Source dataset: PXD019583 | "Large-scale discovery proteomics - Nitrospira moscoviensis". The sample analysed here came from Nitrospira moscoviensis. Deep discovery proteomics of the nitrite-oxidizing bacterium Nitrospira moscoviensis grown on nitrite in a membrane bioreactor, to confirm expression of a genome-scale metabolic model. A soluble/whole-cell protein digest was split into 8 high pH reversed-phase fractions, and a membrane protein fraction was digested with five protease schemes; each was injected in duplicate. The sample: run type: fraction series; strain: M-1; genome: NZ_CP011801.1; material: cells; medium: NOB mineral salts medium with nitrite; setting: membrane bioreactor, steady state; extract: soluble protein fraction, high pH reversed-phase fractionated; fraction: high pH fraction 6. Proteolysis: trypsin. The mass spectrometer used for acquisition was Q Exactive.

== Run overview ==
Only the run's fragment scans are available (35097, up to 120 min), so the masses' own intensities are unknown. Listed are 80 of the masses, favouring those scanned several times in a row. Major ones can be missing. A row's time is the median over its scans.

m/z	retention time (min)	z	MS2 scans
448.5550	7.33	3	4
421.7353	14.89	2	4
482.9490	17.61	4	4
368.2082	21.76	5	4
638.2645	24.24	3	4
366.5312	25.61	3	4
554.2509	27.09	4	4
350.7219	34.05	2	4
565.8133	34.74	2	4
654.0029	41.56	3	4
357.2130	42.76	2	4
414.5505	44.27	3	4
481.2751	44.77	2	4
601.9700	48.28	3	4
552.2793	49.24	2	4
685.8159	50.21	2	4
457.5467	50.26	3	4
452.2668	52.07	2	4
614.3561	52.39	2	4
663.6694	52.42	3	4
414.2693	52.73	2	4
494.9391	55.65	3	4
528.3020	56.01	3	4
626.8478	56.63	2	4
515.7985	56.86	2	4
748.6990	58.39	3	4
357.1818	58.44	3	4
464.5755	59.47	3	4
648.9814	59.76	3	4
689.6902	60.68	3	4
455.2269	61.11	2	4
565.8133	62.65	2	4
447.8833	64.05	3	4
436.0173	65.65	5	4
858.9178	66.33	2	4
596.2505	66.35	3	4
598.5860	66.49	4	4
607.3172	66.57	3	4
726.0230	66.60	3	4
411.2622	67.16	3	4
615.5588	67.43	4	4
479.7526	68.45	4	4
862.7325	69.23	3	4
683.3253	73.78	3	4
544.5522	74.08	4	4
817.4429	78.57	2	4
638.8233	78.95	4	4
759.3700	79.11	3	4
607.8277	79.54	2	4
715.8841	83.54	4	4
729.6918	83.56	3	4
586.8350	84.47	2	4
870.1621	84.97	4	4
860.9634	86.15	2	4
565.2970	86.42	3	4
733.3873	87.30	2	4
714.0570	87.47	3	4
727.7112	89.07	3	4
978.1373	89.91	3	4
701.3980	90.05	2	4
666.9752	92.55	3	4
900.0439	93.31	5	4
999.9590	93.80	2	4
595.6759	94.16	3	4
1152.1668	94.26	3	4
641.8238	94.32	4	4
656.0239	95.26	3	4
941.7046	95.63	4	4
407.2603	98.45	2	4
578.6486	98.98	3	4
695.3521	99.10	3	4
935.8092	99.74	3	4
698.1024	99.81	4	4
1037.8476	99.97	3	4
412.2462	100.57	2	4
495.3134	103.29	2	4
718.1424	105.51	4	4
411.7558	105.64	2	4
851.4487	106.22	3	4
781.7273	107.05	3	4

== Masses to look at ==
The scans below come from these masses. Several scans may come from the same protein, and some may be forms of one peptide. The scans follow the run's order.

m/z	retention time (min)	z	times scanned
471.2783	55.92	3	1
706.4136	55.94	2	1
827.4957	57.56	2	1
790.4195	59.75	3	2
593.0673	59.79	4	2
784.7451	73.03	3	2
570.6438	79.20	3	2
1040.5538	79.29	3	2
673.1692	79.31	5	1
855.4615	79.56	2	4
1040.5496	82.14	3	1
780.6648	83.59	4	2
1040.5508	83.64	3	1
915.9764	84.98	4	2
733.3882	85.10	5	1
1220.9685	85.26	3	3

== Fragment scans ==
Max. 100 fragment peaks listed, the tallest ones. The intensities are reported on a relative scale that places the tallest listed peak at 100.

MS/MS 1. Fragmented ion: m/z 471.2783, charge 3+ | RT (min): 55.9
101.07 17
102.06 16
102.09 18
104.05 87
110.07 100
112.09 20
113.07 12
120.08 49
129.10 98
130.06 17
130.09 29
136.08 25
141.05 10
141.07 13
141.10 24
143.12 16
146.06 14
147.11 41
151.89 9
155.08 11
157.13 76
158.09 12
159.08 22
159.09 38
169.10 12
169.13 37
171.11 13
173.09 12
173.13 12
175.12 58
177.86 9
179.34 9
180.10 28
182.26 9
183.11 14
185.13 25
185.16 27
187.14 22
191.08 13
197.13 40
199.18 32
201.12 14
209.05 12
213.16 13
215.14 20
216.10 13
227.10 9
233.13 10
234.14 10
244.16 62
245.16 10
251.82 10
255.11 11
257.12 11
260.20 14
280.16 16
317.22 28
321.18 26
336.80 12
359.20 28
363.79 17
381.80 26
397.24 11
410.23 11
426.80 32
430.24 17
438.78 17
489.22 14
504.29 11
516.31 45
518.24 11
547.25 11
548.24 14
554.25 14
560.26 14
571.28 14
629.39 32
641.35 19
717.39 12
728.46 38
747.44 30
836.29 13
Sequence: AINGNTIVLAQGLK
ID confidence: 99%
Lower-ranked matches: nothing close
Protein: Plastocyanin-like domain-containing protein (NITMOv2_3660, A0A0K2GHG0)
Assigned peaks:
m/z 101.07: Q immonium
m/z 129.10: y1-H2O
m/z 130.09: y1-NH3
m/z 147.11: y1
m/z 157.13: a2
m/z 185.13: b2
m/z 260.20: y2
m/z 317.22: y3
m/z 516.31: y5
m/z 554.25: b6-NH3
m/z 571.28: b6
m/z 629.39: y6
m/z 728.46: y7

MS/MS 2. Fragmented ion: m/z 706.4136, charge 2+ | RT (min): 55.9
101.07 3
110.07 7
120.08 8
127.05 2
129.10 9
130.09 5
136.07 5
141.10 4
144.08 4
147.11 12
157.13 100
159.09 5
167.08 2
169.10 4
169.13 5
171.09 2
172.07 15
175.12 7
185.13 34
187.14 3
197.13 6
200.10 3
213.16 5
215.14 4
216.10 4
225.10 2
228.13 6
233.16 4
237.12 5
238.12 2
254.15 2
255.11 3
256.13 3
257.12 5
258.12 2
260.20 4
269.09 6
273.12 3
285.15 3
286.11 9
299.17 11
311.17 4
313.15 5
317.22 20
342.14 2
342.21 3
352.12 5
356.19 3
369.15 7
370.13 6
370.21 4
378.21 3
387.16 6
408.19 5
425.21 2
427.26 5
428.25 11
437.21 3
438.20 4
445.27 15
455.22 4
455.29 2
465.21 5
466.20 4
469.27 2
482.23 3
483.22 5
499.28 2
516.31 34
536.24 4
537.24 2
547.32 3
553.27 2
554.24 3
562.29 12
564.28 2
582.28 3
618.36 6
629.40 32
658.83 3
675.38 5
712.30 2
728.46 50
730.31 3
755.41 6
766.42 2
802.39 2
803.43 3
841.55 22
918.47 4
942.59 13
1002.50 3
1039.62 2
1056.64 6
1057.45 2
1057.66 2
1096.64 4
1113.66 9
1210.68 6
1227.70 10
Same neutral mass as scan 1, in a different charge state and at about the same time. Shared peaks include that scan's b2, y1, y2, y3, y5, y6 and y7.
Sequence: AINGNTIVLAQGLK
ID confidence: 99%
Lower-ranked matches: nothing close
Protein: Plastocyanin-like domain-containing protein (NITMOv2_3660, A0A0K2GHG0)
Assigned peaks:
m/z 101.07: Q immonium
m/z 129.10: y1-H2O
m/z 130.09: y1-NH3
m/z 144.08: internal NG-CO
m/z 147.11: y1
m/z 157.13: a2
m/z 172.07: internal NG
m/z 185.13: b2
m/z 187.14: internal TI-CO
m/z 197.13: internal TI-H2O
m/z 200.10: internal AQ
m/z 213.16: internal IV
m/z 215.14: internal TI
m/z 216.10: internal NT
m/z 228.13: internal IN
m/z 255.11: internal GNT-H2O
m/z 257.12: internal AQG
m/z 260.20: y2
m/z 273.12: internal GNT
m/z 285.15: internal ING
m/z 286.11: internal NGN
m/z 299.17: b3
m/z 317.22: y3
m/z 356.19: b4
m/z 370.21: internal LAQG
m/z 387.16: internal NGNT
m/z 427.26: y4-H2O
m/z 428.25: y4-NH3
m/z 445.27: y4
m/z 499.28: y5-NH3
m/z 516.31: y5
m/z 553.27: b6-H2O
m/z 629.40: y6
m/z 728.46: y7
m/z 841.55: y8
m/z 942.59: y9
m/z 1039.62: y10-NH3
m/z 1056.64: y10
m/z 1096.64: y11-NH3
m/z 1113.66: y11
m/z 1210.68: y12-NH3
m/z 1227.70: y12

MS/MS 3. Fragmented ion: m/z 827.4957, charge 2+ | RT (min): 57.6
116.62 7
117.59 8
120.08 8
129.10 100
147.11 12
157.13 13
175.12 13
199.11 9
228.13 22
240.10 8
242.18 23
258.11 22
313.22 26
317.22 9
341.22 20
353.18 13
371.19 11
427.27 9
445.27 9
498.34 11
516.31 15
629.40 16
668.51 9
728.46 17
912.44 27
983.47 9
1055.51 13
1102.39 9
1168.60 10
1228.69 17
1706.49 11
Against scan 1, this peptide measures about 242.16 Da heavier. Recurring here: that scan's y1, y3, y5, y6 and y7.
Sequence: IKAIN[+0.9840]GNTIVLAQGLK
ID confidence: 75%
Lower-ranked matches: IKAINGN[+0.9840]TIVLAQGLK, probability 15%
Protein: Plastocyanin-like domain-containing protein (NITMOv2_3660, A0A0K2GHG0)
Assigned peaks (best match):
m/z 129.10: y1-H2O
m/z 147.11: y1
m/z 242.18: b2
m/z 313.22: b3
m/z 317.22: y3
m/z 445.27: y4
m/z 516.31: y5
m/z 629.40: y6
m/z 728.46: y7
m/z 1228.69: y12

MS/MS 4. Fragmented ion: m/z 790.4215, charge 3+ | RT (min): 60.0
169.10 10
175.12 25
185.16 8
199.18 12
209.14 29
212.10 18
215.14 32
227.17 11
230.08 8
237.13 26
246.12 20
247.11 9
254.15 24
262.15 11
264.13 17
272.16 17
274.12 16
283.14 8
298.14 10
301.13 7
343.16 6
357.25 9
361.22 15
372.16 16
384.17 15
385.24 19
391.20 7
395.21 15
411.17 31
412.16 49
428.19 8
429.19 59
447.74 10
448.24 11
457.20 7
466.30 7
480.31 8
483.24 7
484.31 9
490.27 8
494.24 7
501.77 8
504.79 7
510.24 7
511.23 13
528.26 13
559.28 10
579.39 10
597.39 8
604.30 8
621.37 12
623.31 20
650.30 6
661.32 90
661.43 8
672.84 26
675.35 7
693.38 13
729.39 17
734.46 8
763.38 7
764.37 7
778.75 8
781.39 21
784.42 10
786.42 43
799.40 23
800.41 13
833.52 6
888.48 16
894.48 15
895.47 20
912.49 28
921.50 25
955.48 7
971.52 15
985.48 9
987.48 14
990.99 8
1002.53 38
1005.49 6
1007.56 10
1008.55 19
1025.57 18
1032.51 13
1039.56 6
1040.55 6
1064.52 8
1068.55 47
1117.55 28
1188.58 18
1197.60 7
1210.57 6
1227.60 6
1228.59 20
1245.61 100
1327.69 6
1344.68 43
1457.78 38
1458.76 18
Sequence: QYHVGTLILVGADNVKGNEVSR
ID confidence: 99%
Lower-ranked matches: nothing close
Protein: Plastocyanin-like domain-containing protein (NITMOv2_3660, A0A0K2GHG0)
Assigned peaks:
m/z 175.12: y1
m/z 199.18: internal LI-CO
m/z 209.14: internal HV-CO
m/z 215.14: internal TL
m/z 227.17: internal LI
m/z 230.08: internal DN
m/z 237.13: internal HV
m/z 254.15: internal GTL-H2O
m/z 262.15: y2
m/z 264.13: a2
m/z 272.16: internal GTL
m/z 274.12: b2-H2O
m/z 301.13: internal YH
m/z 343.16: internal NEV
m/z 361.22: y3
m/z 385.24: internal GTLI
m/z 391.20: b7-H2O^2
m/z 395.21: y7^2
m/z 411.17: b3-H2O
m/z 412.16: b3-NH3
m/z 429.19: b3
m/z 447.74: b8-H2O^2
m/z 448.24: b8-NH3^2
m/z 490.27: y4
m/z 501.77: y9^2
m/z 510.24: b4-H2O
m/z 511.23: b4-NH3
m/z 528.26: b4
m/z 559.28: y10^2
m/z 604.30: y5
m/z 623.31: y12^2
m/z 661.32: y6
m/z 672.84: y13^2
m/z 675.35: b13-H2O^2
m/z 693.38: y20^3
m/z 729.39: y14^2
m/z 781.39: b7-H2O
m/z 784.42: parent-H2O^3
m/z 799.40: b7
m/z 888.48: y8
m/z 894.48: b8-H2O
m/z 895.47: b8-NH3
m/z 912.49: b8
m/z 921.50: y18^2
m/z 1002.53: y9
m/z 1007.56: b9-H2O
m/z 1008.55: b9-NH3
m/z 1025.57: b9
m/z 1039.56: y20^2
m/z 1117.55: y10
m/z 1188.58: y11
m/z 1227.60: y12-H2O
m/z 1228.59: y12-NH3
m/z 1245.61: y12
m/z 1344.68: y13
m/z 1457.78: y14

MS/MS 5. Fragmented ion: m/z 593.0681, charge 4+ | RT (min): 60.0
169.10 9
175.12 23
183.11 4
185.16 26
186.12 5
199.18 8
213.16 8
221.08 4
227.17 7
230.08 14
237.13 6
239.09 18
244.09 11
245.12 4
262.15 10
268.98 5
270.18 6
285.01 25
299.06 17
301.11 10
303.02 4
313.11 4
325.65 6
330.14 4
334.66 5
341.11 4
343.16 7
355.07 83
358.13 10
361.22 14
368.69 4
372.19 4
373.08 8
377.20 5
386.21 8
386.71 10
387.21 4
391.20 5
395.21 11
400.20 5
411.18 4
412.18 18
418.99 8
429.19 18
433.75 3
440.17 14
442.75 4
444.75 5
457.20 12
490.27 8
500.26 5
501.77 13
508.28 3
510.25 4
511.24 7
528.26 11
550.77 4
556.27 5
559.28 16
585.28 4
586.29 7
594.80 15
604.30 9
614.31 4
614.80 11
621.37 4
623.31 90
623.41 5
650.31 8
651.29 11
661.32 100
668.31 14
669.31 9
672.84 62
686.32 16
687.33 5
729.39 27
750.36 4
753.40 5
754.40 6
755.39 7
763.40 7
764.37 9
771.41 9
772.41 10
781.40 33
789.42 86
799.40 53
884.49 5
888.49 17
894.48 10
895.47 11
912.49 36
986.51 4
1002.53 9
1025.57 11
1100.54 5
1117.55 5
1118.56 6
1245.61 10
The same neutral mass as scan 4, at another charge and at about the same time. Recurring here: that scan's y9, y9^2, y10, y10^2, y12, y12^2, y13^2 and y14^2.
Sequence: QYHVGTLILVGADNVKGNEVSR
ID confidence: 99%
Lower-ranked matches: nothing close
Protein: Plastocyanin-like domain-containing protein (NITMOv2_3660, A0A0K2GHG0)
Assigned peaks:
m/z 175.12: y1
m/z 185.16: internal LV-CO
m/z 186.12: internal KG
m/z 199.18: internal LI-CO
m/z 213.16: internal LV
m/z 227.17: internal LI
m/z 230.08: internal DN
m/z 237.13: internal HV
m/z 244.09: internal NE
m/z 245.12: y2-NH3
m/z 262.15: y2
m/z 270.18: internal LVG
m/z 301.11: internal ADN
m/z 334.66: b6-H2O^2
m/z 343.16: internal NEV
m/z 358.13: internal GADN
m/z 361.22: y3
m/z 386.21: y7-H2O^2
m/z 391.20: b7-H2O^2
m/z 395.21: y7^2
m/z 400.20: b7^2
m/z 411.18: b3-H2O
m/z 429.19: b3
m/z 444.75: y8^2
m/z 500.26: a4
m/z 501.77: y9^2
m/z 510.25: b4-H2O
m/z 528.26: b4
m/z 550.77: y10-NH3^2
m/z 559.28: y10^2
m/z 585.28: b5
m/z 586.29: y5-H2O
m/z 594.80: y11^2
m/z 604.30: y5
m/z 614.31: y12-H2O^2
m/z 614.80: y12-NH3^2
m/z 623.31: y12^2
m/z 661.32: y6
m/z 668.31: b6-H2O
m/z 672.84: y13^2
m/z 686.32: b6
m/z 729.39: y14^2
m/z 771.41: y7-H2O
m/z 781.40: b7-H2O
m/z 789.42: y7
m/z 799.40: b7
m/z 884.49: a8
m/z 888.49: y8
m/z 894.48: b8-H2O
m/z 895.47: b8-NH3
m/z 912.49: b8
m/z 1002.53: y9
m/z 1025.57: b9
m/z 1100.54: y10-NH3
m/z 1117.55: y10
m/z 1118.56: y10 13C
m/z 1245.61: y12

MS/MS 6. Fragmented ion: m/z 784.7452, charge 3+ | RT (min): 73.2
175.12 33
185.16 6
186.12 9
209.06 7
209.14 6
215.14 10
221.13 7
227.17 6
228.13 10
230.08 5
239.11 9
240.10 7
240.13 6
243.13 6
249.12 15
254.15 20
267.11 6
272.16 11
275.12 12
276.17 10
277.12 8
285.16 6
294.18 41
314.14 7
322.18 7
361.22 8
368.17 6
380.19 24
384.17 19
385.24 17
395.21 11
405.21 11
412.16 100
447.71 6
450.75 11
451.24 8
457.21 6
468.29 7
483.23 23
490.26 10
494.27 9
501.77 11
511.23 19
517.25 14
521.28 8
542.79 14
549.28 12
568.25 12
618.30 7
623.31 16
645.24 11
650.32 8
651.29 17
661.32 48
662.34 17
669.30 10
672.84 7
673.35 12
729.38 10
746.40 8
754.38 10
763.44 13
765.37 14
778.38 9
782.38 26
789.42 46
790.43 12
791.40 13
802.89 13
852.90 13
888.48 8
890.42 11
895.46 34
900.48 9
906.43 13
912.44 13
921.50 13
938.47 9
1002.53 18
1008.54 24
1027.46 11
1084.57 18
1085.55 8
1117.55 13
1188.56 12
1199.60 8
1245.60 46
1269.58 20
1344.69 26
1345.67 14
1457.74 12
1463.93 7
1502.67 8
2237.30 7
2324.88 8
Compared with scan 4, the neutral mass is about 17.03 Da lighter. Shared peaks include scan 4's y9^2, y10, y12, y12^2, y13, y13^2, y14^2 and y18^2. Moved by the same mass: scan 4's b3 to 412.16, b4 to 511.23, b7 to 782.38, b8 to 895.46, b9 to 1008.54.
Sequence: [-17.0265]-QYHVGTLILVGADNVKGNEVSR
ID confidence: 99%
Lower-ranked matches: nothing close
Protein: Plastocyanin-like domain-containing protein (NITMOv2_3660, A0A0K2GHG0)
Assigned peaks:
m/z 175.12: y1
m/z 186.12: internal KG
m/z 215.14: internal TL
m/z 227.17: internal LI
m/z 228.13: internal VGA
m/z 230.08: internal DN
m/z 254.15: internal GTL-H2O
m/z 272.16: internal GTL
m/z 361.22: y3
m/z 384.17: a3
m/z 385.24: internal GTLI
m/z 395.21: y7^2
m/z 412.16: b3
m/z 483.23: a4
m/z 490.26: y4
m/z 501.77: y9^2
m/z 511.23: b4
m/z 568.25: b5
m/z 623.31: y12^2
m/z 651.29: b6-H2O
m/z 661.32: y6
m/z 669.30: b6
m/z 672.84: y13^2
m/z 729.38: y14^2
m/z 754.38: a7
m/z 765.37: b7-NH3
m/z 782.38: b7
m/z 789.42: y7
m/z 888.48: y8
m/z 895.46: b8
m/z 921.50: y18^2
m/z 1002.53: y9
m/z 1008.54: b9
m/z 1117.55: y10
m/z 1245.60: y12
m/z 1344.69: y13
m/z 1457.74: y14
Another precursor seems to contribute: IEHHTFFLEDPSHNLLEFK/3 at m/z 785.05, with b2 243.13, y2 294.18, b3 380.19, b4 517.25, b5 618.30, y6 763.44, y9 1084.57, y10 1199.60, b10 1269.58

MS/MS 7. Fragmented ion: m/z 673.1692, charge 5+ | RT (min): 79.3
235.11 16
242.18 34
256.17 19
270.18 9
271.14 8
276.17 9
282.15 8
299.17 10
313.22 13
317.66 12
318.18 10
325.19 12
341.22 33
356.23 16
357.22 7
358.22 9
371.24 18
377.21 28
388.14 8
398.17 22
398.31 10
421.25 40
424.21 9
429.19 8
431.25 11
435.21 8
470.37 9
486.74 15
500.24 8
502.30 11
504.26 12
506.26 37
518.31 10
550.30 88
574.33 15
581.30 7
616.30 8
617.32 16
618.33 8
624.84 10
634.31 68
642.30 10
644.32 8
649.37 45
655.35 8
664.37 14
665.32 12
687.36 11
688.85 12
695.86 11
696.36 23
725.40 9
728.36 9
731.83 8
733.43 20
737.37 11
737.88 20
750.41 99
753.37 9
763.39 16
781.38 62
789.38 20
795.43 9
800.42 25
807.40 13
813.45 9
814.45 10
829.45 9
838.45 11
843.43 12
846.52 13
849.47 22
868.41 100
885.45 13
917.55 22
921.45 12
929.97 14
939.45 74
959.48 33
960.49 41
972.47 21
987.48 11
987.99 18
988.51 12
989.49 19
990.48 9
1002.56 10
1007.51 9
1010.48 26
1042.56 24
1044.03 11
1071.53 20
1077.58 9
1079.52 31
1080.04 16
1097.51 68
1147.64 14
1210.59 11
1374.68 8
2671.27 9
Sequence: IKAIN[+0.9840]GNTIVLAQGLKNDHPANDIVTVEFVR at M+1
ID confidence: 75%
Lower-ranked matches: IKAINGN[+0.9840]TIVLAQGLKNDHPANDIVTVEFVR at M+1, probability 15%
Protein: Plastocyanin-like domain-containing protein (NITMOv2_3660, A0A0K2GHG0)
Assigned peaks (best match):
m/z 242.18: b2
m/z 299.17: internal QGL
m/z 313.22: b3
m/z 325.19: y5^2
m/z 356.23: internal LKN
m/z 388.14: internal N[+0.9840]GNT
m/z 398.17: internal PAND
m/z 421.25: y3
m/z 550.30: y4
m/z 649.37: y5
m/z 750.41: y6
m/z 795.43: b8-H2O
m/z 800.42: b23^3
m/z 813.45: b8
m/z 814.45: b8 13C
m/z 849.47: y7
m/z 1077.58: y9

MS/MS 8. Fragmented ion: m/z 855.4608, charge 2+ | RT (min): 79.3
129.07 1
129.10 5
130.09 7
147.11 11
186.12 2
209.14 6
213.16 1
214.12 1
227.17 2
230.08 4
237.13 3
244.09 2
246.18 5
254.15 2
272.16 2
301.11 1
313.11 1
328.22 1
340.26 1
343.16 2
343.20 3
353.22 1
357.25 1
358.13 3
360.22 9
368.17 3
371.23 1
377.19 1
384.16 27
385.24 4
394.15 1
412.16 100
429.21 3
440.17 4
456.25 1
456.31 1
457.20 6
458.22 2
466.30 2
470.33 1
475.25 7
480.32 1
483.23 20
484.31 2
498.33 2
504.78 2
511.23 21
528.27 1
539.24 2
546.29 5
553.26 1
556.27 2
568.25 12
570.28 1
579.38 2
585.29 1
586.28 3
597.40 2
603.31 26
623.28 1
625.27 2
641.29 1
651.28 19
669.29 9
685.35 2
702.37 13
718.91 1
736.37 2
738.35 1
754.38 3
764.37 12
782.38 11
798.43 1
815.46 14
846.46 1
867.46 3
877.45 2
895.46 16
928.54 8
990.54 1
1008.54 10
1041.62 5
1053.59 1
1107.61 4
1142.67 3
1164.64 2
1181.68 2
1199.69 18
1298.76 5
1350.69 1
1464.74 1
Relative to scan 6, this peptide measures about 642.31 Da lighter. Recurring here: scan 6's b3, b4, b5, b6, b7, b8 and b9. Shifted by that mass: scan 6's y7 to 147.11 (y1 here), y8 to 246.18 (y2 here), y9 to 360.22 (y3 here), y10 to 475.25 (y4 here), y12 to 603.31 (y6 here).
Sequence: [-17.0265]-QYHVGTLILVGADNVK
ID confidence: 99%
Lower-ranked matches: nothing close
Protein: Plastocyanin-like domain-containing protein (NITMOv2_3660, A0A0K2GHG0)
Assigned peaks:
m/z 129.07: internal GA
m/z 129.10: y1-H2O
m/z 130.09: y1-NH3
m/z 147.11: y1
m/z 186.12: internal NV-CO
m/z 209.14: internal HV-CO
m/z 213.16: internal LV
m/z 214.12: internal NV
m/z 227.17: internal LI
m/z 230.08: internal DN
m/z 237.13: internal HV
m/z 244.09: internal GAD
m/z 246.18: y2
m/z 254.15: internal GTL-H2O
m/z 272.16: internal GTL
m/z 328.22: internal TLI
m/z 340.26: internal LIL
m/z 343.16: internal VGAD
m/z 343.20: y3-NH3
m/z 358.13: internal GADN
m/z 360.22: y3
m/z 371.23: internal VGTL
m/z 384.16: a3
m/z 385.24: internal GTLI
m/z 394.15: b3-H2O
m/z 412.16: b3
m/z 458.22: y4-NH3
m/z 475.25: y4
m/z 483.23: a4
m/z 504.78: b9^2
m/z 511.23: b4
m/z 528.27: y5-H2O
m/z 546.29: y5
m/z 568.25: b5
m/z 585.29: y6-H2O
m/z 586.28: y6-NH3
m/z 603.31: y6
m/z 651.28: b6-H2O
m/z 669.29: b6
m/z 685.35: y7-NH3
m/z 702.37: y7
m/z 754.38: a7
m/z 764.37: b7-H2O
m/z 782.38: b7
m/z 798.43: y8-NH3
m/z 815.46: y8
m/z 846.46: parent-H2O^2
m/z 867.46: a8
m/z 877.45: b8-H2O
m/z 895.46: b8
m/z 928.54: y9
m/z 990.54: b9-H2O
m/z 1008.54: b9
m/z 1041.62: y10
m/z 1107.61: b10
m/z 1142.67: y11
m/z 1164.64: b11
m/z 1181.68: y12-H2O
m/z 1199.69: y12
m/z 1298.76: y13
m/z 1350.69: b13
m/z 1464.74: b14

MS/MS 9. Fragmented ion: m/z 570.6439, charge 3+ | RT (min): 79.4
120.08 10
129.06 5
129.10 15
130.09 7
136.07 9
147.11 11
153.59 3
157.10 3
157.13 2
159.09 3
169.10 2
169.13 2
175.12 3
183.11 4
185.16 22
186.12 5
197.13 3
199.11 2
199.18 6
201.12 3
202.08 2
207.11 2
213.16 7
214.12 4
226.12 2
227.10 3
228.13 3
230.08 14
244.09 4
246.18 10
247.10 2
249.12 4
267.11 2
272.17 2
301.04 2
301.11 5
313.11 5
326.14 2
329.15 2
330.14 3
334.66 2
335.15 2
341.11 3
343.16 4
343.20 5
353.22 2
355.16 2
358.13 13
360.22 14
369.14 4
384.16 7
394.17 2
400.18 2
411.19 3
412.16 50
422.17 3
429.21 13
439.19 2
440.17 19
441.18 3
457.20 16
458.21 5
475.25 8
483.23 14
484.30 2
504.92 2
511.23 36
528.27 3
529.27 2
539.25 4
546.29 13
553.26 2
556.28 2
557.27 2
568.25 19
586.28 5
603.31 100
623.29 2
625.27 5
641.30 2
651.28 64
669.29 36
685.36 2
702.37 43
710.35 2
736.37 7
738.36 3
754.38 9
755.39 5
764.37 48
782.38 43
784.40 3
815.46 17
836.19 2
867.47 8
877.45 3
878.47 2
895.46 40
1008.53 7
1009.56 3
Same neutral mass as scan 8, in a different charge state and at about the same time. Recurring here: that scan's y1, y2, y3, y4, y5, y6, y7 and y8.
Sequence: [-17.0265]-QYHVGTLILVGADNVK
ID confidence: 99%
Lower-ranked matches: nothing close
Protein: Plastocyanin-like domain-containing protein (NITMOv2_3660, A0A0K2GHG0)
Assigned peaks:
m/z 129.06: internal GA
m/z 129.10: y1-H2O
m/z 130.09: y1-NH3
m/z 136.07: Y immonium
m/z 147.11: y1
m/z 157.10: internal VG
m/z 185.16: internal LV-CO
m/z 186.12: internal NV-CO
m/z 202.08: internal DN-CO
m/z 213.16: internal LV
m/z 214.12: internal NV
m/z 228.13: internal VGA
m/z 230.08: internal DN
m/z 244.09: internal GAD
m/z 246.18: y2
m/z 247.10: a2
m/z 301.11: internal ADN
m/z 326.14: b6-H2O^2
m/z 329.15: internal DNV
m/z 335.15: b6^2
m/z 343.16: internal VGAD
m/z 343.20: y3-NH3
m/z 358.13: internal GADN
m/z 360.22: y3
m/z 384.16: a3
m/z 400.18: internal ADNV
m/z 412.16: b3
m/z 475.25: y4
m/z 483.23: a4
m/z 511.23: b4
m/z 528.27: y5-H2O
m/z 546.29: y5
m/z 568.25: b5
m/z 586.28: y6-NH3
m/z 603.31: y6
m/z 641.30: a6
m/z 651.28: b6-H2O
m/z 669.29: b6
m/z 702.37: y7
m/z 754.38: a7
m/z 764.37: b7-H2O
m/z 782.38: b7
m/z 815.46: y8
m/z 867.47: a8
m/z 877.45: b8-H2O
m/z 895.46: b8

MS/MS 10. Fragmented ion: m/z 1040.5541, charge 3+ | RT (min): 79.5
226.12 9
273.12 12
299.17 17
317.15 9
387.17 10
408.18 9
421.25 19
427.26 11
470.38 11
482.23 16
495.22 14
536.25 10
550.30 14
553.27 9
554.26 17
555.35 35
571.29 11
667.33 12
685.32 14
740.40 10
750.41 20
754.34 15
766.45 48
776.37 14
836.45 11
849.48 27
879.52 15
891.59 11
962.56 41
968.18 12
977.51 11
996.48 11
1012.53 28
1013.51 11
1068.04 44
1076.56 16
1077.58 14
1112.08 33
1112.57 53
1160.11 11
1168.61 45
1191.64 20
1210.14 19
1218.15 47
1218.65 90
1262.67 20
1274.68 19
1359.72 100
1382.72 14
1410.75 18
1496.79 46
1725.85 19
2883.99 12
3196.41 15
Sequence: AINGNTIVLAQGLKNDHPANDIVTVEFVR at M+1
ID confidence: 99%
Lower-ranked matches: nothing close
Protein: Plastocyanin-like domain-containing protein (NITMOv2_3660, A0A0K2GHG0)
Assigned peaks:
m/z 273.12: internal GNT
m/z 299.17: b3
m/z 421.25: y3
m/z 550.30: y4
m/z 553.27: b6-H2O
m/z 554.26: b6-NH3
m/z 571.29: b6
m/z 667.33: b7-NH3
m/z 750.41: y6
m/z 849.48: y7
m/z 962.56: y8
m/z 1012.53: y18^2
m/z 1068.04: y19-NH3^2
m/z 1076.56: y19^2
m/z 1077.58: y9
m/z 1112.08: y20^2
m/z 1112.57: y20^2 13C
m/z 1160.11: y21-NH3^2
m/z 1168.61: y21^2
m/z 1191.64: y10
m/z 1218.15: y22^2
m/z 1218.65: y22^2 13C
m/z 1262.67: y11
m/z 1274.68: y23^2
m/z 1359.72: y12
m/z 1410.75: y26^2
m/z 1496.79: y13
m/z 1725.85: y15

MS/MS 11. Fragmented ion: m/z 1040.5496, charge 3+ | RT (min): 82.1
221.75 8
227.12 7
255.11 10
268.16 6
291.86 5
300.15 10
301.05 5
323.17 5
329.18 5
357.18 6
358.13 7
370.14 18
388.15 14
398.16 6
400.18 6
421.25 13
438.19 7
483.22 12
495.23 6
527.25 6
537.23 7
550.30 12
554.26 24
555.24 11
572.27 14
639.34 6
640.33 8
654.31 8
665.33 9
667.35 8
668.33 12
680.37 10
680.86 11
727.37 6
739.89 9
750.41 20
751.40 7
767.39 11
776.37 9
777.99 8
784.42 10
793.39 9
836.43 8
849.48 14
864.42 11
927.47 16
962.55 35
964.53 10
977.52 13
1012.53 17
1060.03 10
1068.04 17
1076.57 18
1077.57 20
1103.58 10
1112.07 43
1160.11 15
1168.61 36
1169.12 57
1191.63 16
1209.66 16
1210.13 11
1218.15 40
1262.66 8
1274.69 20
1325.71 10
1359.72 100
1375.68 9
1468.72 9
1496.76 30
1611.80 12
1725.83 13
Sequence: AIN[+0.9840]GNTIVLAQGLKNDHPANDIVTVEFVR
ID confidence: 95%
Lower-ranked matches: nothing close
Protein: Plastocyanin-like domain-containing protein (NITMOv2_3660, A0A0K2GHG0)
Assigned peaks:
m/z 300.15: b3
m/z 329.18: a4
m/z 357.18: b4
m/z 388.15: internal N[+0.9840]GNT
m/z 398.16: internal PAND
m/z 400.18: internal IN[+0.9840]GN
m/z 421.25: y3
m/z 550.30: y4
m/z 554.26: b6-H2O
m/z 555.24: b6-NH3
m/z 572.27: b6
m/z 667.35: b7-H2O
m/z 668.33: b7-NH3
m/z 680.37: y12^2
m/z 739.89: y13-H2O^2
m/z 750.41: y6
m/z 767.39: b8-NH3
m/z 784.42: b8
m/z 849.48: y7
m/z 927.47: y16^2
m/z 962.55: y8
m/z 1012.53: y18^2
m/z 1068.04: y19-NH3^2
m/z 1076.57: y19^2
m/z 1077.57: y9
m/z 1103.58: y20-NH3^2
m/z 1112.07: y20^2
m/z 1160.11: y21-NH3^2
m/z 1168.61: y21^2
m/z 1169.12: y21^2 13C
m/z 1191.63: y10
m/z 1209.66: y22-NH3^2
m/z 1218.15: y22^2
m/z 1262.66: y11
m/z 1274.69: y23^2
m/z 1359.72: y12
m/z 1496.76: y13
m/z 1611.80: y14
m/z 1725.83: y15

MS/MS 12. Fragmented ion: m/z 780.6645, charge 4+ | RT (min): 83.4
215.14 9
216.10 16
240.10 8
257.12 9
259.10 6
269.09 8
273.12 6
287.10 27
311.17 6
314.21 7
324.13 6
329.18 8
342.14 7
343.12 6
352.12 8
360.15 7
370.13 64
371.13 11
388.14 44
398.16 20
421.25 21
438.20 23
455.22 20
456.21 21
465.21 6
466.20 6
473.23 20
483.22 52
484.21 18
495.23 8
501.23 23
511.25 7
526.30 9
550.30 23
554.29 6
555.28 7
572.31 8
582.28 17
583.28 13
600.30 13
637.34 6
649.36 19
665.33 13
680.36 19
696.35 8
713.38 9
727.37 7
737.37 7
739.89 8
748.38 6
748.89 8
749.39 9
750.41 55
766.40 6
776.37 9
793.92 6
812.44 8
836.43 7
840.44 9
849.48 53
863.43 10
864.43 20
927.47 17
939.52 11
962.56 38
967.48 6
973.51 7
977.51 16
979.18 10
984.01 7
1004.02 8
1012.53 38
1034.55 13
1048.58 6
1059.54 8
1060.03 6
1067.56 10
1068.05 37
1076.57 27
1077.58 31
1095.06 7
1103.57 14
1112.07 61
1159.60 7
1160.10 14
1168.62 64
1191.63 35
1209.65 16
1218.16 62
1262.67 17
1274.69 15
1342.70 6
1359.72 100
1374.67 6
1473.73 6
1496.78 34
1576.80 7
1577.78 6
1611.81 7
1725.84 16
The same neutral mass as scan 11, in a different charge state. The peaks in common include scan 11's y14, y15, y16^2, y18^2, y20^2, y21^2, y22^2 and y23^2.
Sequence: AIN[+0.9840]GNTIVLAQGLKNDHPANDIVTVEFVR
ID confidence: 75%
Lower-ranked matches: AINGN[+0.9840]TIVLAQGLKNDHPANDIVTVEFVR, probability 20%
Protein: Plastocyanin-like domain-containing protein (NITMOv2_3660, A0A0K2GHG0)
Assigned peaks (best match):
m/z 215.14: internal TI
m/z 216.10: internal NT
m/z 257.12: internal AQG
m/z 273.12: internal GNT
m/z 287.10: internal N[+0.9840]GN
m/z 311.17: internal NTI-H2O
m/z 314.21: internal TIV
m/z 329.18: internal NTI
m/z 388.14: internal N[+0.9840]GNT
m/z 398.16: internal PAND
m/z 421.25: y3
m/z 495.23: internal KNDH
m/z 511.25: internal PANDI
m/z 550.30: y4
m/z 649.36: y5
m/z 680.36: y12^2
m/z 739.89: y13-H2O^2
m/z 748.89: y13^2
m/z 749.39: y13^2 13C
m/z 750.41: y6
m/z 766.40: b8-H2O
m/z 812.44: b16^2
m/z 849.48: y7
m/z 863.43: y15^2
m/z 927.47: y16^2
m/z 962.56: y8
m/z 979.18: y27^3
m/z 984.01: y17^2
m/z 1004.02: y18-NH3^2
m/z 1012.53: y18^2
m/z 1067.56: y19-H2O^2
m/z 1068.05: y19-NH3^2
m/z 1077.58: y9
m/z 1103.57: y20-NH3^2
m/z 1112.07: y20^2
m/z 1159.60: y21-H2O^2
m/z 1160.10: y21-NH3^2
m/z 1168.62: y21^2
m/z 1191.63: y10
m/z 1209.65: y22-NH3^2
m/z 1218.16: y22^2
m/z 1262.67: y11
m/z 1274.69: y23^2
m/z 1342.70: y12-NH3
m/z 1359.72: y12
m/z 1496.78: y13
m/z 1611.81: y14
m/z 1725.84: y15

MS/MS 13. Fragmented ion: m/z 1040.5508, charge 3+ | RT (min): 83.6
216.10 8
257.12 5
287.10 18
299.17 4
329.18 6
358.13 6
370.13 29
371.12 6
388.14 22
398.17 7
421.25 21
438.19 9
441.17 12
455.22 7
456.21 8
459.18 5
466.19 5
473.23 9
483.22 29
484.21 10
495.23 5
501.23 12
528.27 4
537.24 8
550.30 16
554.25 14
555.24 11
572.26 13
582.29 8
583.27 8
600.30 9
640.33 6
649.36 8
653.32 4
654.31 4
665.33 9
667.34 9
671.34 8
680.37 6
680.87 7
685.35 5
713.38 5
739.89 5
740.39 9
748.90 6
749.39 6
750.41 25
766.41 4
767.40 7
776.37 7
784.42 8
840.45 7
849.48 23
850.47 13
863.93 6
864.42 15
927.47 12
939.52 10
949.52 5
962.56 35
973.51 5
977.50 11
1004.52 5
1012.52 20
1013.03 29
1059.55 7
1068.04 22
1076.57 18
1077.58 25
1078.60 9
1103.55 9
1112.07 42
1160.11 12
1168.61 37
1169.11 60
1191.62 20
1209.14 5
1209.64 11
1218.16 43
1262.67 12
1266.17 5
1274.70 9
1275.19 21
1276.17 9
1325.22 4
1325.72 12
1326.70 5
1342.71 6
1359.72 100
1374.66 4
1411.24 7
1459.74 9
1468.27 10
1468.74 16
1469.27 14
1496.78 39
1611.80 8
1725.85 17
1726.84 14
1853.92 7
Same precursor as scan 11, but 2 min later. A modification may sit on another residue here, which would move the fragments between the two sites. Shared peaks include that scan's y15, y16^2, y18^2, y19^2, y20^2, y21^2, y22^2 and y23^2.
Sequence: AINGN[+0.9840]TIVLAQGLKNDHPANDIVTVEFVR
ID confidence: 70%
Lower-ranked matches: AIN[+0.9840]GNTIVLAQGLKNDHPANDIVTVEFVR, probability 20%
Protein: Plastocyanin-like domain-containing protein (NITMOv2_3660, A0A0K2GHG0)
Assigned peaks (best match):
m/z 257.12: internal AQG
m/z 287.10: internal NGN[+0.9840]
m/z 299.17: b3
m/z 388.14: internal NGN[+0.9840]T
m/z 398.17: internal PAND
m/z 421.25: y3
m/z 495.23: internal KNDH
m/z 550.30: y4
m/z 554.25: b6-H2O
m/z 555.24: b6-NH3
m/z 572.26: b6
m/z 649.36: y5
m/z 667.34: b7-H2O
m/z 680.37: y12^2
m/z 680.87: y12^2 13C
m/z 685.35: b7
m/z 739.89: y13-H2O^2
m/z 740.39: y13-NH3^2
m/z 748.90: y13^2
m/z 750.41: y6
m/z 766.41: b8-H2O
m/z 767.40: b8-NH3
m/z 784.42: b8
m/z 849.48: y7
m/z 927.47: y16^2
m/z 962.56: y8
m/z 1012.52: y18^2
m/z 1013.03: b20-H2O^2
m/z 1068.04: y19-NH3^2
m/z 1076.57: y19^2
m/z 1077.58: y9
m/z 1078.60: b11-H2O
m/z 1103.55: y20-NH3^2
m/z 1112.07: y20^2
m/z 1160.11: y21-NH3^2
m/z 1168.61: y21^2
m/z 1169.11: y21^2 13C
m/z 1191.62: y10
m/z 1209.14: y22-H2O^2
m/z 1209.64: y22-NH3^2
m/z 1218.16: y22^2
m/z 1262.67: y11
m/z 1266.17: y23-NH3^2
m/z 1274.70: y23^2
m/z 1275.19: y23^2 13C
m/z 1325.22: y24^2
m/z 1325.72: y24^2 13C
m/z 1342.71: y12-NH3
m/z 1359.72: y12
m/z 1411.24: y26^2
m/z 1459.74: y27-NH3^2
m/z 1468.27: y27^2
m/z 1496.78: y13
m/z 1611.80: y14
m/z 1725.85: y15
m/z 1853.92: y16

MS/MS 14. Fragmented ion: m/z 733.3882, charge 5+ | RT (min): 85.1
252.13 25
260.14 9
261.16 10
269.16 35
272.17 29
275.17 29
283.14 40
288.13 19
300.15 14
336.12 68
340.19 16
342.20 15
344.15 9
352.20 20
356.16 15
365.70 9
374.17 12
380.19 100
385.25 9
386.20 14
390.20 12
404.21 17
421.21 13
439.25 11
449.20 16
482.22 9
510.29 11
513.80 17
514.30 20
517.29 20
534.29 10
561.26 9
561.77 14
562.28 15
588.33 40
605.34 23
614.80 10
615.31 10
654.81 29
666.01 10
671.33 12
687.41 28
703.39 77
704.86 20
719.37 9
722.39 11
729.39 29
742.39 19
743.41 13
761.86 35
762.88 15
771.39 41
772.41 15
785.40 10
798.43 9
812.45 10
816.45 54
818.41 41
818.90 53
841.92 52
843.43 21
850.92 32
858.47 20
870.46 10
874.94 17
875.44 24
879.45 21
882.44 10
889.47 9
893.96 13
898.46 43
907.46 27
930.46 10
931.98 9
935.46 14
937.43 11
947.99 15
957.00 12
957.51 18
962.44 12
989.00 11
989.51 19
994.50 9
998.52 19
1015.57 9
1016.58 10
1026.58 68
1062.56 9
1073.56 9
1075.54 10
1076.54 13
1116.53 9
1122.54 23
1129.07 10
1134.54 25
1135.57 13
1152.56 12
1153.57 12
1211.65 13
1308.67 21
Sequence: ELMVQVHDTVPHTVNIVTAGNPPGQPIEVALEAGK at M+2
ID confidence: 65%
Lower-ranked matches: ELMVQVHDTVPHTVNIVTAGN[+0.9840]PPGQPIEVALEAGK at M+1, probability 25%
Protein: Plastocyanin-like domain-containing protein (NITMOv2_3660, A0A0K2GHG0)
Assigned peaks (best match):
m/z 252.13: internal PPG
m/z 275.17: y3
m/z 283.14: internal PGQ
m/z 300.15: internal EVA
m/z 340.19: internal PIE
m/z 342.20: internal IEV
m/z 344.15: internal TAGN
m/z 356.16: b3-H2O
m/z 374.17: b3
m/z 380.19: internal PPGQ
m/z 386.20: y4-H2O
m/z 404.21: y4
m/z 439.25: internal PIEV
m/z 510.29: internal PIEVA
m/z 513.80: y10^2
m/z 514.30: y10^2 13C
m/z 517.29: y5
m/z 588.33: y6
m/z 687.41: y7
m/z 703.39: y14^2
m/z 729.39: parent-H2O^5
m/z 785.40: b14-NH3^2
m/z 798.43: y8-H2O
m/z 816.45: y8
m/z 841.92: b15-H2O^2
m/z 850.92: b15^2
m/z 898.46: b16-H2O^2
m/z 907.46: b16^2
m/z 947.99: b17-H2O^2
m/z 957.00: b17^2
m/z 957.51: b17^2 13C
m/z 998.52: b18-H2O^2
m/z 1026.58: y10
m/z 1062.56: b20-H2O^2
m/z 1134.54: b10-H2O
m/z 1152.56: b10
m/z 1153.57: b10 13C
m/z 1211.65: y12

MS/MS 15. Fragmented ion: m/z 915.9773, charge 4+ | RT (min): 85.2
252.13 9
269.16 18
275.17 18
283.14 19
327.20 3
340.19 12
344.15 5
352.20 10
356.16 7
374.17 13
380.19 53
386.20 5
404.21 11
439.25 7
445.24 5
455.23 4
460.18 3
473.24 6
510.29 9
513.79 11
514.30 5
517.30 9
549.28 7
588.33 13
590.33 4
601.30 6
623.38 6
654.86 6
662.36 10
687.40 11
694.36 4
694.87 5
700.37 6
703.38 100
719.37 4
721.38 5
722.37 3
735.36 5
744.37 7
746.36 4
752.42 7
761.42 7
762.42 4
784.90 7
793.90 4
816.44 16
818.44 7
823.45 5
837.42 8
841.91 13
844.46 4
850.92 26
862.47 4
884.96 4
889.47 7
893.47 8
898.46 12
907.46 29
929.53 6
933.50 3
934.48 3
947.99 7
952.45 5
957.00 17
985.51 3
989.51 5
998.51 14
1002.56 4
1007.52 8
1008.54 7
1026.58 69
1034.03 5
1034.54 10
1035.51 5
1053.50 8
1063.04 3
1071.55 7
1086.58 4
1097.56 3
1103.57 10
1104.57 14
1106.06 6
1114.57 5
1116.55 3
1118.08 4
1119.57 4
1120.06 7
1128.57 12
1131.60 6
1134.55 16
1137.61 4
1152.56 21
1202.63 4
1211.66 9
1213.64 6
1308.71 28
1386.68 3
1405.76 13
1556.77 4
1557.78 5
Sequence: ELMVQVHDTVPHTVNIVTAGNPPGQPIEVALEAGK
ID confidence: 99%
Lower-ranked matches: nothing close
Protein: Plastocyanin-like domain-containing protein (NITMOv2_3660, A0A0K2GHG0)
Assigned peaks:
m/z 252.13: internal PPG
m/z 275.17: y3
m/z 283.14: internal PGQ
m/z 327.20: internal VQV
m/z 340.19: internal PIE
m/z 344.15: internal TAGN
m/z 356.16: b3-H2O
m/z 374.17: b3
m/z 380.19: internal PPGQ
m/z 386.20: y4-H2O
m/z 404.21: y4
m/z 439.25: internal PIEV
m/z 445.24: a4
m/z 455.23: b4-H2O
m/z 473.24: b4
m/z 510.29: internal PIEVA
m/z 513.79: y10^2
m/z 517.30: y5
m/z 549.28: internal PHTVN
m/z 588.33: y6
m/z 590.33: internal PPGQPI
m/z 601.30: b5
m/z 654.86: y13^2
m/z 662.36: internal PHTVNI
m/z 687.40: y7
m/z 694.87: y14-NH3^2
m/z 700.37: b6
m/z 703.38: y14^2
m/z 735.36: b13-H2O^2
m/z 744.37: b13^2
m/z 784.90: b14-H2O^2
m/z 793.90: b14^2
m/z 816.44: y8
m/z 837.42: b7
m/z 841.91: b15-H2O^2
m/z 850.92: b15^2
m/z 898.46: b16-H2O^2
m/z 907.46: b16^2
m/z 929.53: y9
m/z 947.99: b17-H2O^2
m/z 952.45: b8
m/z 957.00: b17^2
m/z 998.51: b18-H2O^2
m/z 1007.52: b18^2
m/z 1026.58: y10
m/z 1034.03: b19-H2O^2
m/z 1034.54: b19-H2O^2 13C
m/z 1053.50: b9
m/z 1063.04: b20-NH3^2
m/z 1071.55: b20^2
m/z 1119.57: b21-H2O^2
m/z 1120.06: b21-NH3^2
m/z 1128.57: b21^2
m/z 1134.55: b10-H2O
m/z 1137.61: y11-NH3
m/z 1152.56: b10
m/z 1211.66: y12
m/z 1308.71: y13
m/z 1386.68: b12
m/z 1405.76: y14

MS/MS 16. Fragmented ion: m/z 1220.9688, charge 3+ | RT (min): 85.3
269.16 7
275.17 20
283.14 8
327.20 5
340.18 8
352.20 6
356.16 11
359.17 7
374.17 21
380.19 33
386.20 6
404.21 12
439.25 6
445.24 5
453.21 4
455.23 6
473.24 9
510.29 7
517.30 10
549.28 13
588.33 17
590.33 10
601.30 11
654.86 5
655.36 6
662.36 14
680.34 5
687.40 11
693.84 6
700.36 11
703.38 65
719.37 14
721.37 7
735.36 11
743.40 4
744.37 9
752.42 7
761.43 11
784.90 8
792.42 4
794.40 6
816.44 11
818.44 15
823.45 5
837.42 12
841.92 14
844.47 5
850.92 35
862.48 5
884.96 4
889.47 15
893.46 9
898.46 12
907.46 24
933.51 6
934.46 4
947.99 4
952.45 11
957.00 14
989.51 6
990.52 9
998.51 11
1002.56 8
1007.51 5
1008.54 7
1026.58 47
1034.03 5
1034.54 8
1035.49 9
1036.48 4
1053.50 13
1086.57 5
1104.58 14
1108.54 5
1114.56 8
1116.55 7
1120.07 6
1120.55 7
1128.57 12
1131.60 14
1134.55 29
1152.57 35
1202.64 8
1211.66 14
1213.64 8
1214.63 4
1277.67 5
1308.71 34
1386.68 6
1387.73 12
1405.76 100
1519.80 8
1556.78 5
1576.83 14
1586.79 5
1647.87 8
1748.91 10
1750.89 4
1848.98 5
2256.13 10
The same neutral mass as scan 15, in a different charge state and at about the same time. The peaks in common include scan 15's y7, y8, y10, y12, y13, y13^2, y14 and y14^2.
Sequence: ELMVQVHDTVPHTVNIVTAGNPPGQPIEVALEAGK
ID confidence: 99%
Lower-ranked matches: nothing close
Protein: Plastocyanin-like domain-containing protein (NITMOv2_3660, A0A0K2GHG0)
Assigned peaks:
m/z 275.17: y3
m/z 283.14: internal PGQ
m/z 327.20: internal VQV
m/z 340.18: internal PIE
m/z 356.16: b3-H2O
m/z 359.17: internal MVQ
m/z 374.17: b3
m/z 380.19: internal PPGQ
m/z 386.20: y4-H2O
m/z 404.21: y4
m/z 439.25: internal PIEV
m/z 445.24: a4
m/z 455.23: b4-H2O
m/z 473.24: b4
m/z 510.29: internal PIEVA
m/z 517.30: y5
m/z 549.28: internal PHTVN
m/z 588.33: y6
m/z 590.33: internal PPGQPI
m/z 601.30: b5
m/z 654.86: y13^2
m/z 655.36: y13^2 13C
m/z 662.36: internal PHTVNI
m/z 687.40: y7
m/z 693.84: b12^2
m/z 700.36: b6
m/z 703.38: y14^2
m/z 735.36: b13-H2O^2
m/z 744.37: b13^2
m/z 784.90: b14-H2O^2
m/z 816.44: y8
m/z 837.42: b7
m/z 841.92: b15-H2O^2
m/z 850.92: b15^2
m/z 898.46: b16-H2O^2
m/z 907.46: b16^2
m/z 947.99: b17-H2O^2
m/z 952.45: b8
m/z 957.00: b17^2
m/z 998.51: b18-H2O^2
m/z 1007.51: b18^2
m/z 1026.58: y10
m/z 1034.03: b19-H2O^2
m/z 1034.54: b19-H2O^2 13C
m/z 1035.49: b9-H2O
m/z 1053.50: b9
m/z 1120.07: b21-NH3^2
m/z 1128.57: b21^2
m/z 1134.55: b10-H2O
m/z 1152.57: b10
m/z 1211.66: y12
m/z 1308.71: y13
m/z 1386.68: b12
m/z 1405.76: y14
m/z 1519.80: y15
m/z 1576.83: y16
m/z 1586.79: b14
m/z 1647.87: y17
m/z 1748.91: y18
m/z 2256.13: b21

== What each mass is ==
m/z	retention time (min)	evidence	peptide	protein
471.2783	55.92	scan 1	AINGNTIVLAQGLK	Plastocyanin-like domain-containing protein (A0A0K2GHG0)
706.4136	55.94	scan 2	AINGNTIVLAQGLK	Plastocyanin-like domain-containing protein (A0A0K2GHG0)
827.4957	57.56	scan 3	IKAIN[+0.9840]GNTIVLAQGLK (uncertain)	Plastocyanin-like domain-containing protein (A0A0K2GHG0)
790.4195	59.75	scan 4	QYHVGTLILVGADNVKGNEVSR	Plastocyanin-like domain-containing protein (A0A0K2GHG0)
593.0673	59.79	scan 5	QYHVGTLILVGADNVKGNEVSR	Plastocyanin-like domain-containing protein (A0A0K2GHG0)
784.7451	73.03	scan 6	[-17.0265]-QYHVGTLILVGADNVKGNEVSR	Plastocyanin-like domain-containing protein (A0A0K2GHG0)
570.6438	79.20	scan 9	[-17.0265]-QYHVGTLILVGADNVK	Plastocyanin-like domain-containing protein (A0A0K2GHG0)
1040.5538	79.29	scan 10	AINGNTIVLAQGLKNDHPANDIVTVEFVR at M+1	Plastocyanin-like domain-containing protein (A0A0K2GHG0)
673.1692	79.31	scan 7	IKAIN[+0.9840]GNTIVLAQGLKNDHPANDIVTVEFVR at M+1 (uncertain)	Plastocyanin-like domain-containing protein (A0A0K2GHG0)
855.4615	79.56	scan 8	[-17.0265]-QYHVGTLILVGADNVK	Plastocyanin-like domain-containing protein (A0A0K2GHG0)
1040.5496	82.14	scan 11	AIN[+0.9840]GNTIVLAQGLKNDHPANDIVTVEFVR	Plastocyanin-like domain-containing protein (A0A0K2GHG0)
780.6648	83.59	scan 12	AIN[+0.9840]GNTIVLAQGLKNDHPANDIVTVEFVR (site uncertain)	Plastocyanin-like domain-containing protein (A0A0K2GHG0)
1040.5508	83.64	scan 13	AINGN[+0.9840]TIVLAQGLKNDHPANDIVTVEFVR (site uncertain)	Plastocyanin-like domain-containing protein (A0A0K2GHG0)
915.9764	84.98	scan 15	ELMVQVHDTVPHTVNIVTAGNPPGQPIEVALEAGK	Plastocyanin-like domain-containing protein (A0A0K2GHG0)
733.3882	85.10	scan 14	ELMVQVHDTVPHTVNIVTAGNPPGQPIEVALEAGK at M+2 (uncertain)	Plastocyanin-like domain-containing protein (A0A0K2GHG0)
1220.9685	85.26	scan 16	ELMVQVHDTVPHTVNIVTAGNPPGQPIEVALEAGK	Plastocyanin-like domain-containing protein (A0A0K2GHG0)

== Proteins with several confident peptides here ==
- Scans 1, 2, 3, 4, 5, 6, 7, 8, 9, 10, 11, 12, 13, 14, 15 and 16: 7 peptides of Plastocyanin-like domain-containing protein (NITMOv2_3660, A0A0K2GHG0). These scans cover residues 880-932 and 1006-1040 of its 1614 residues.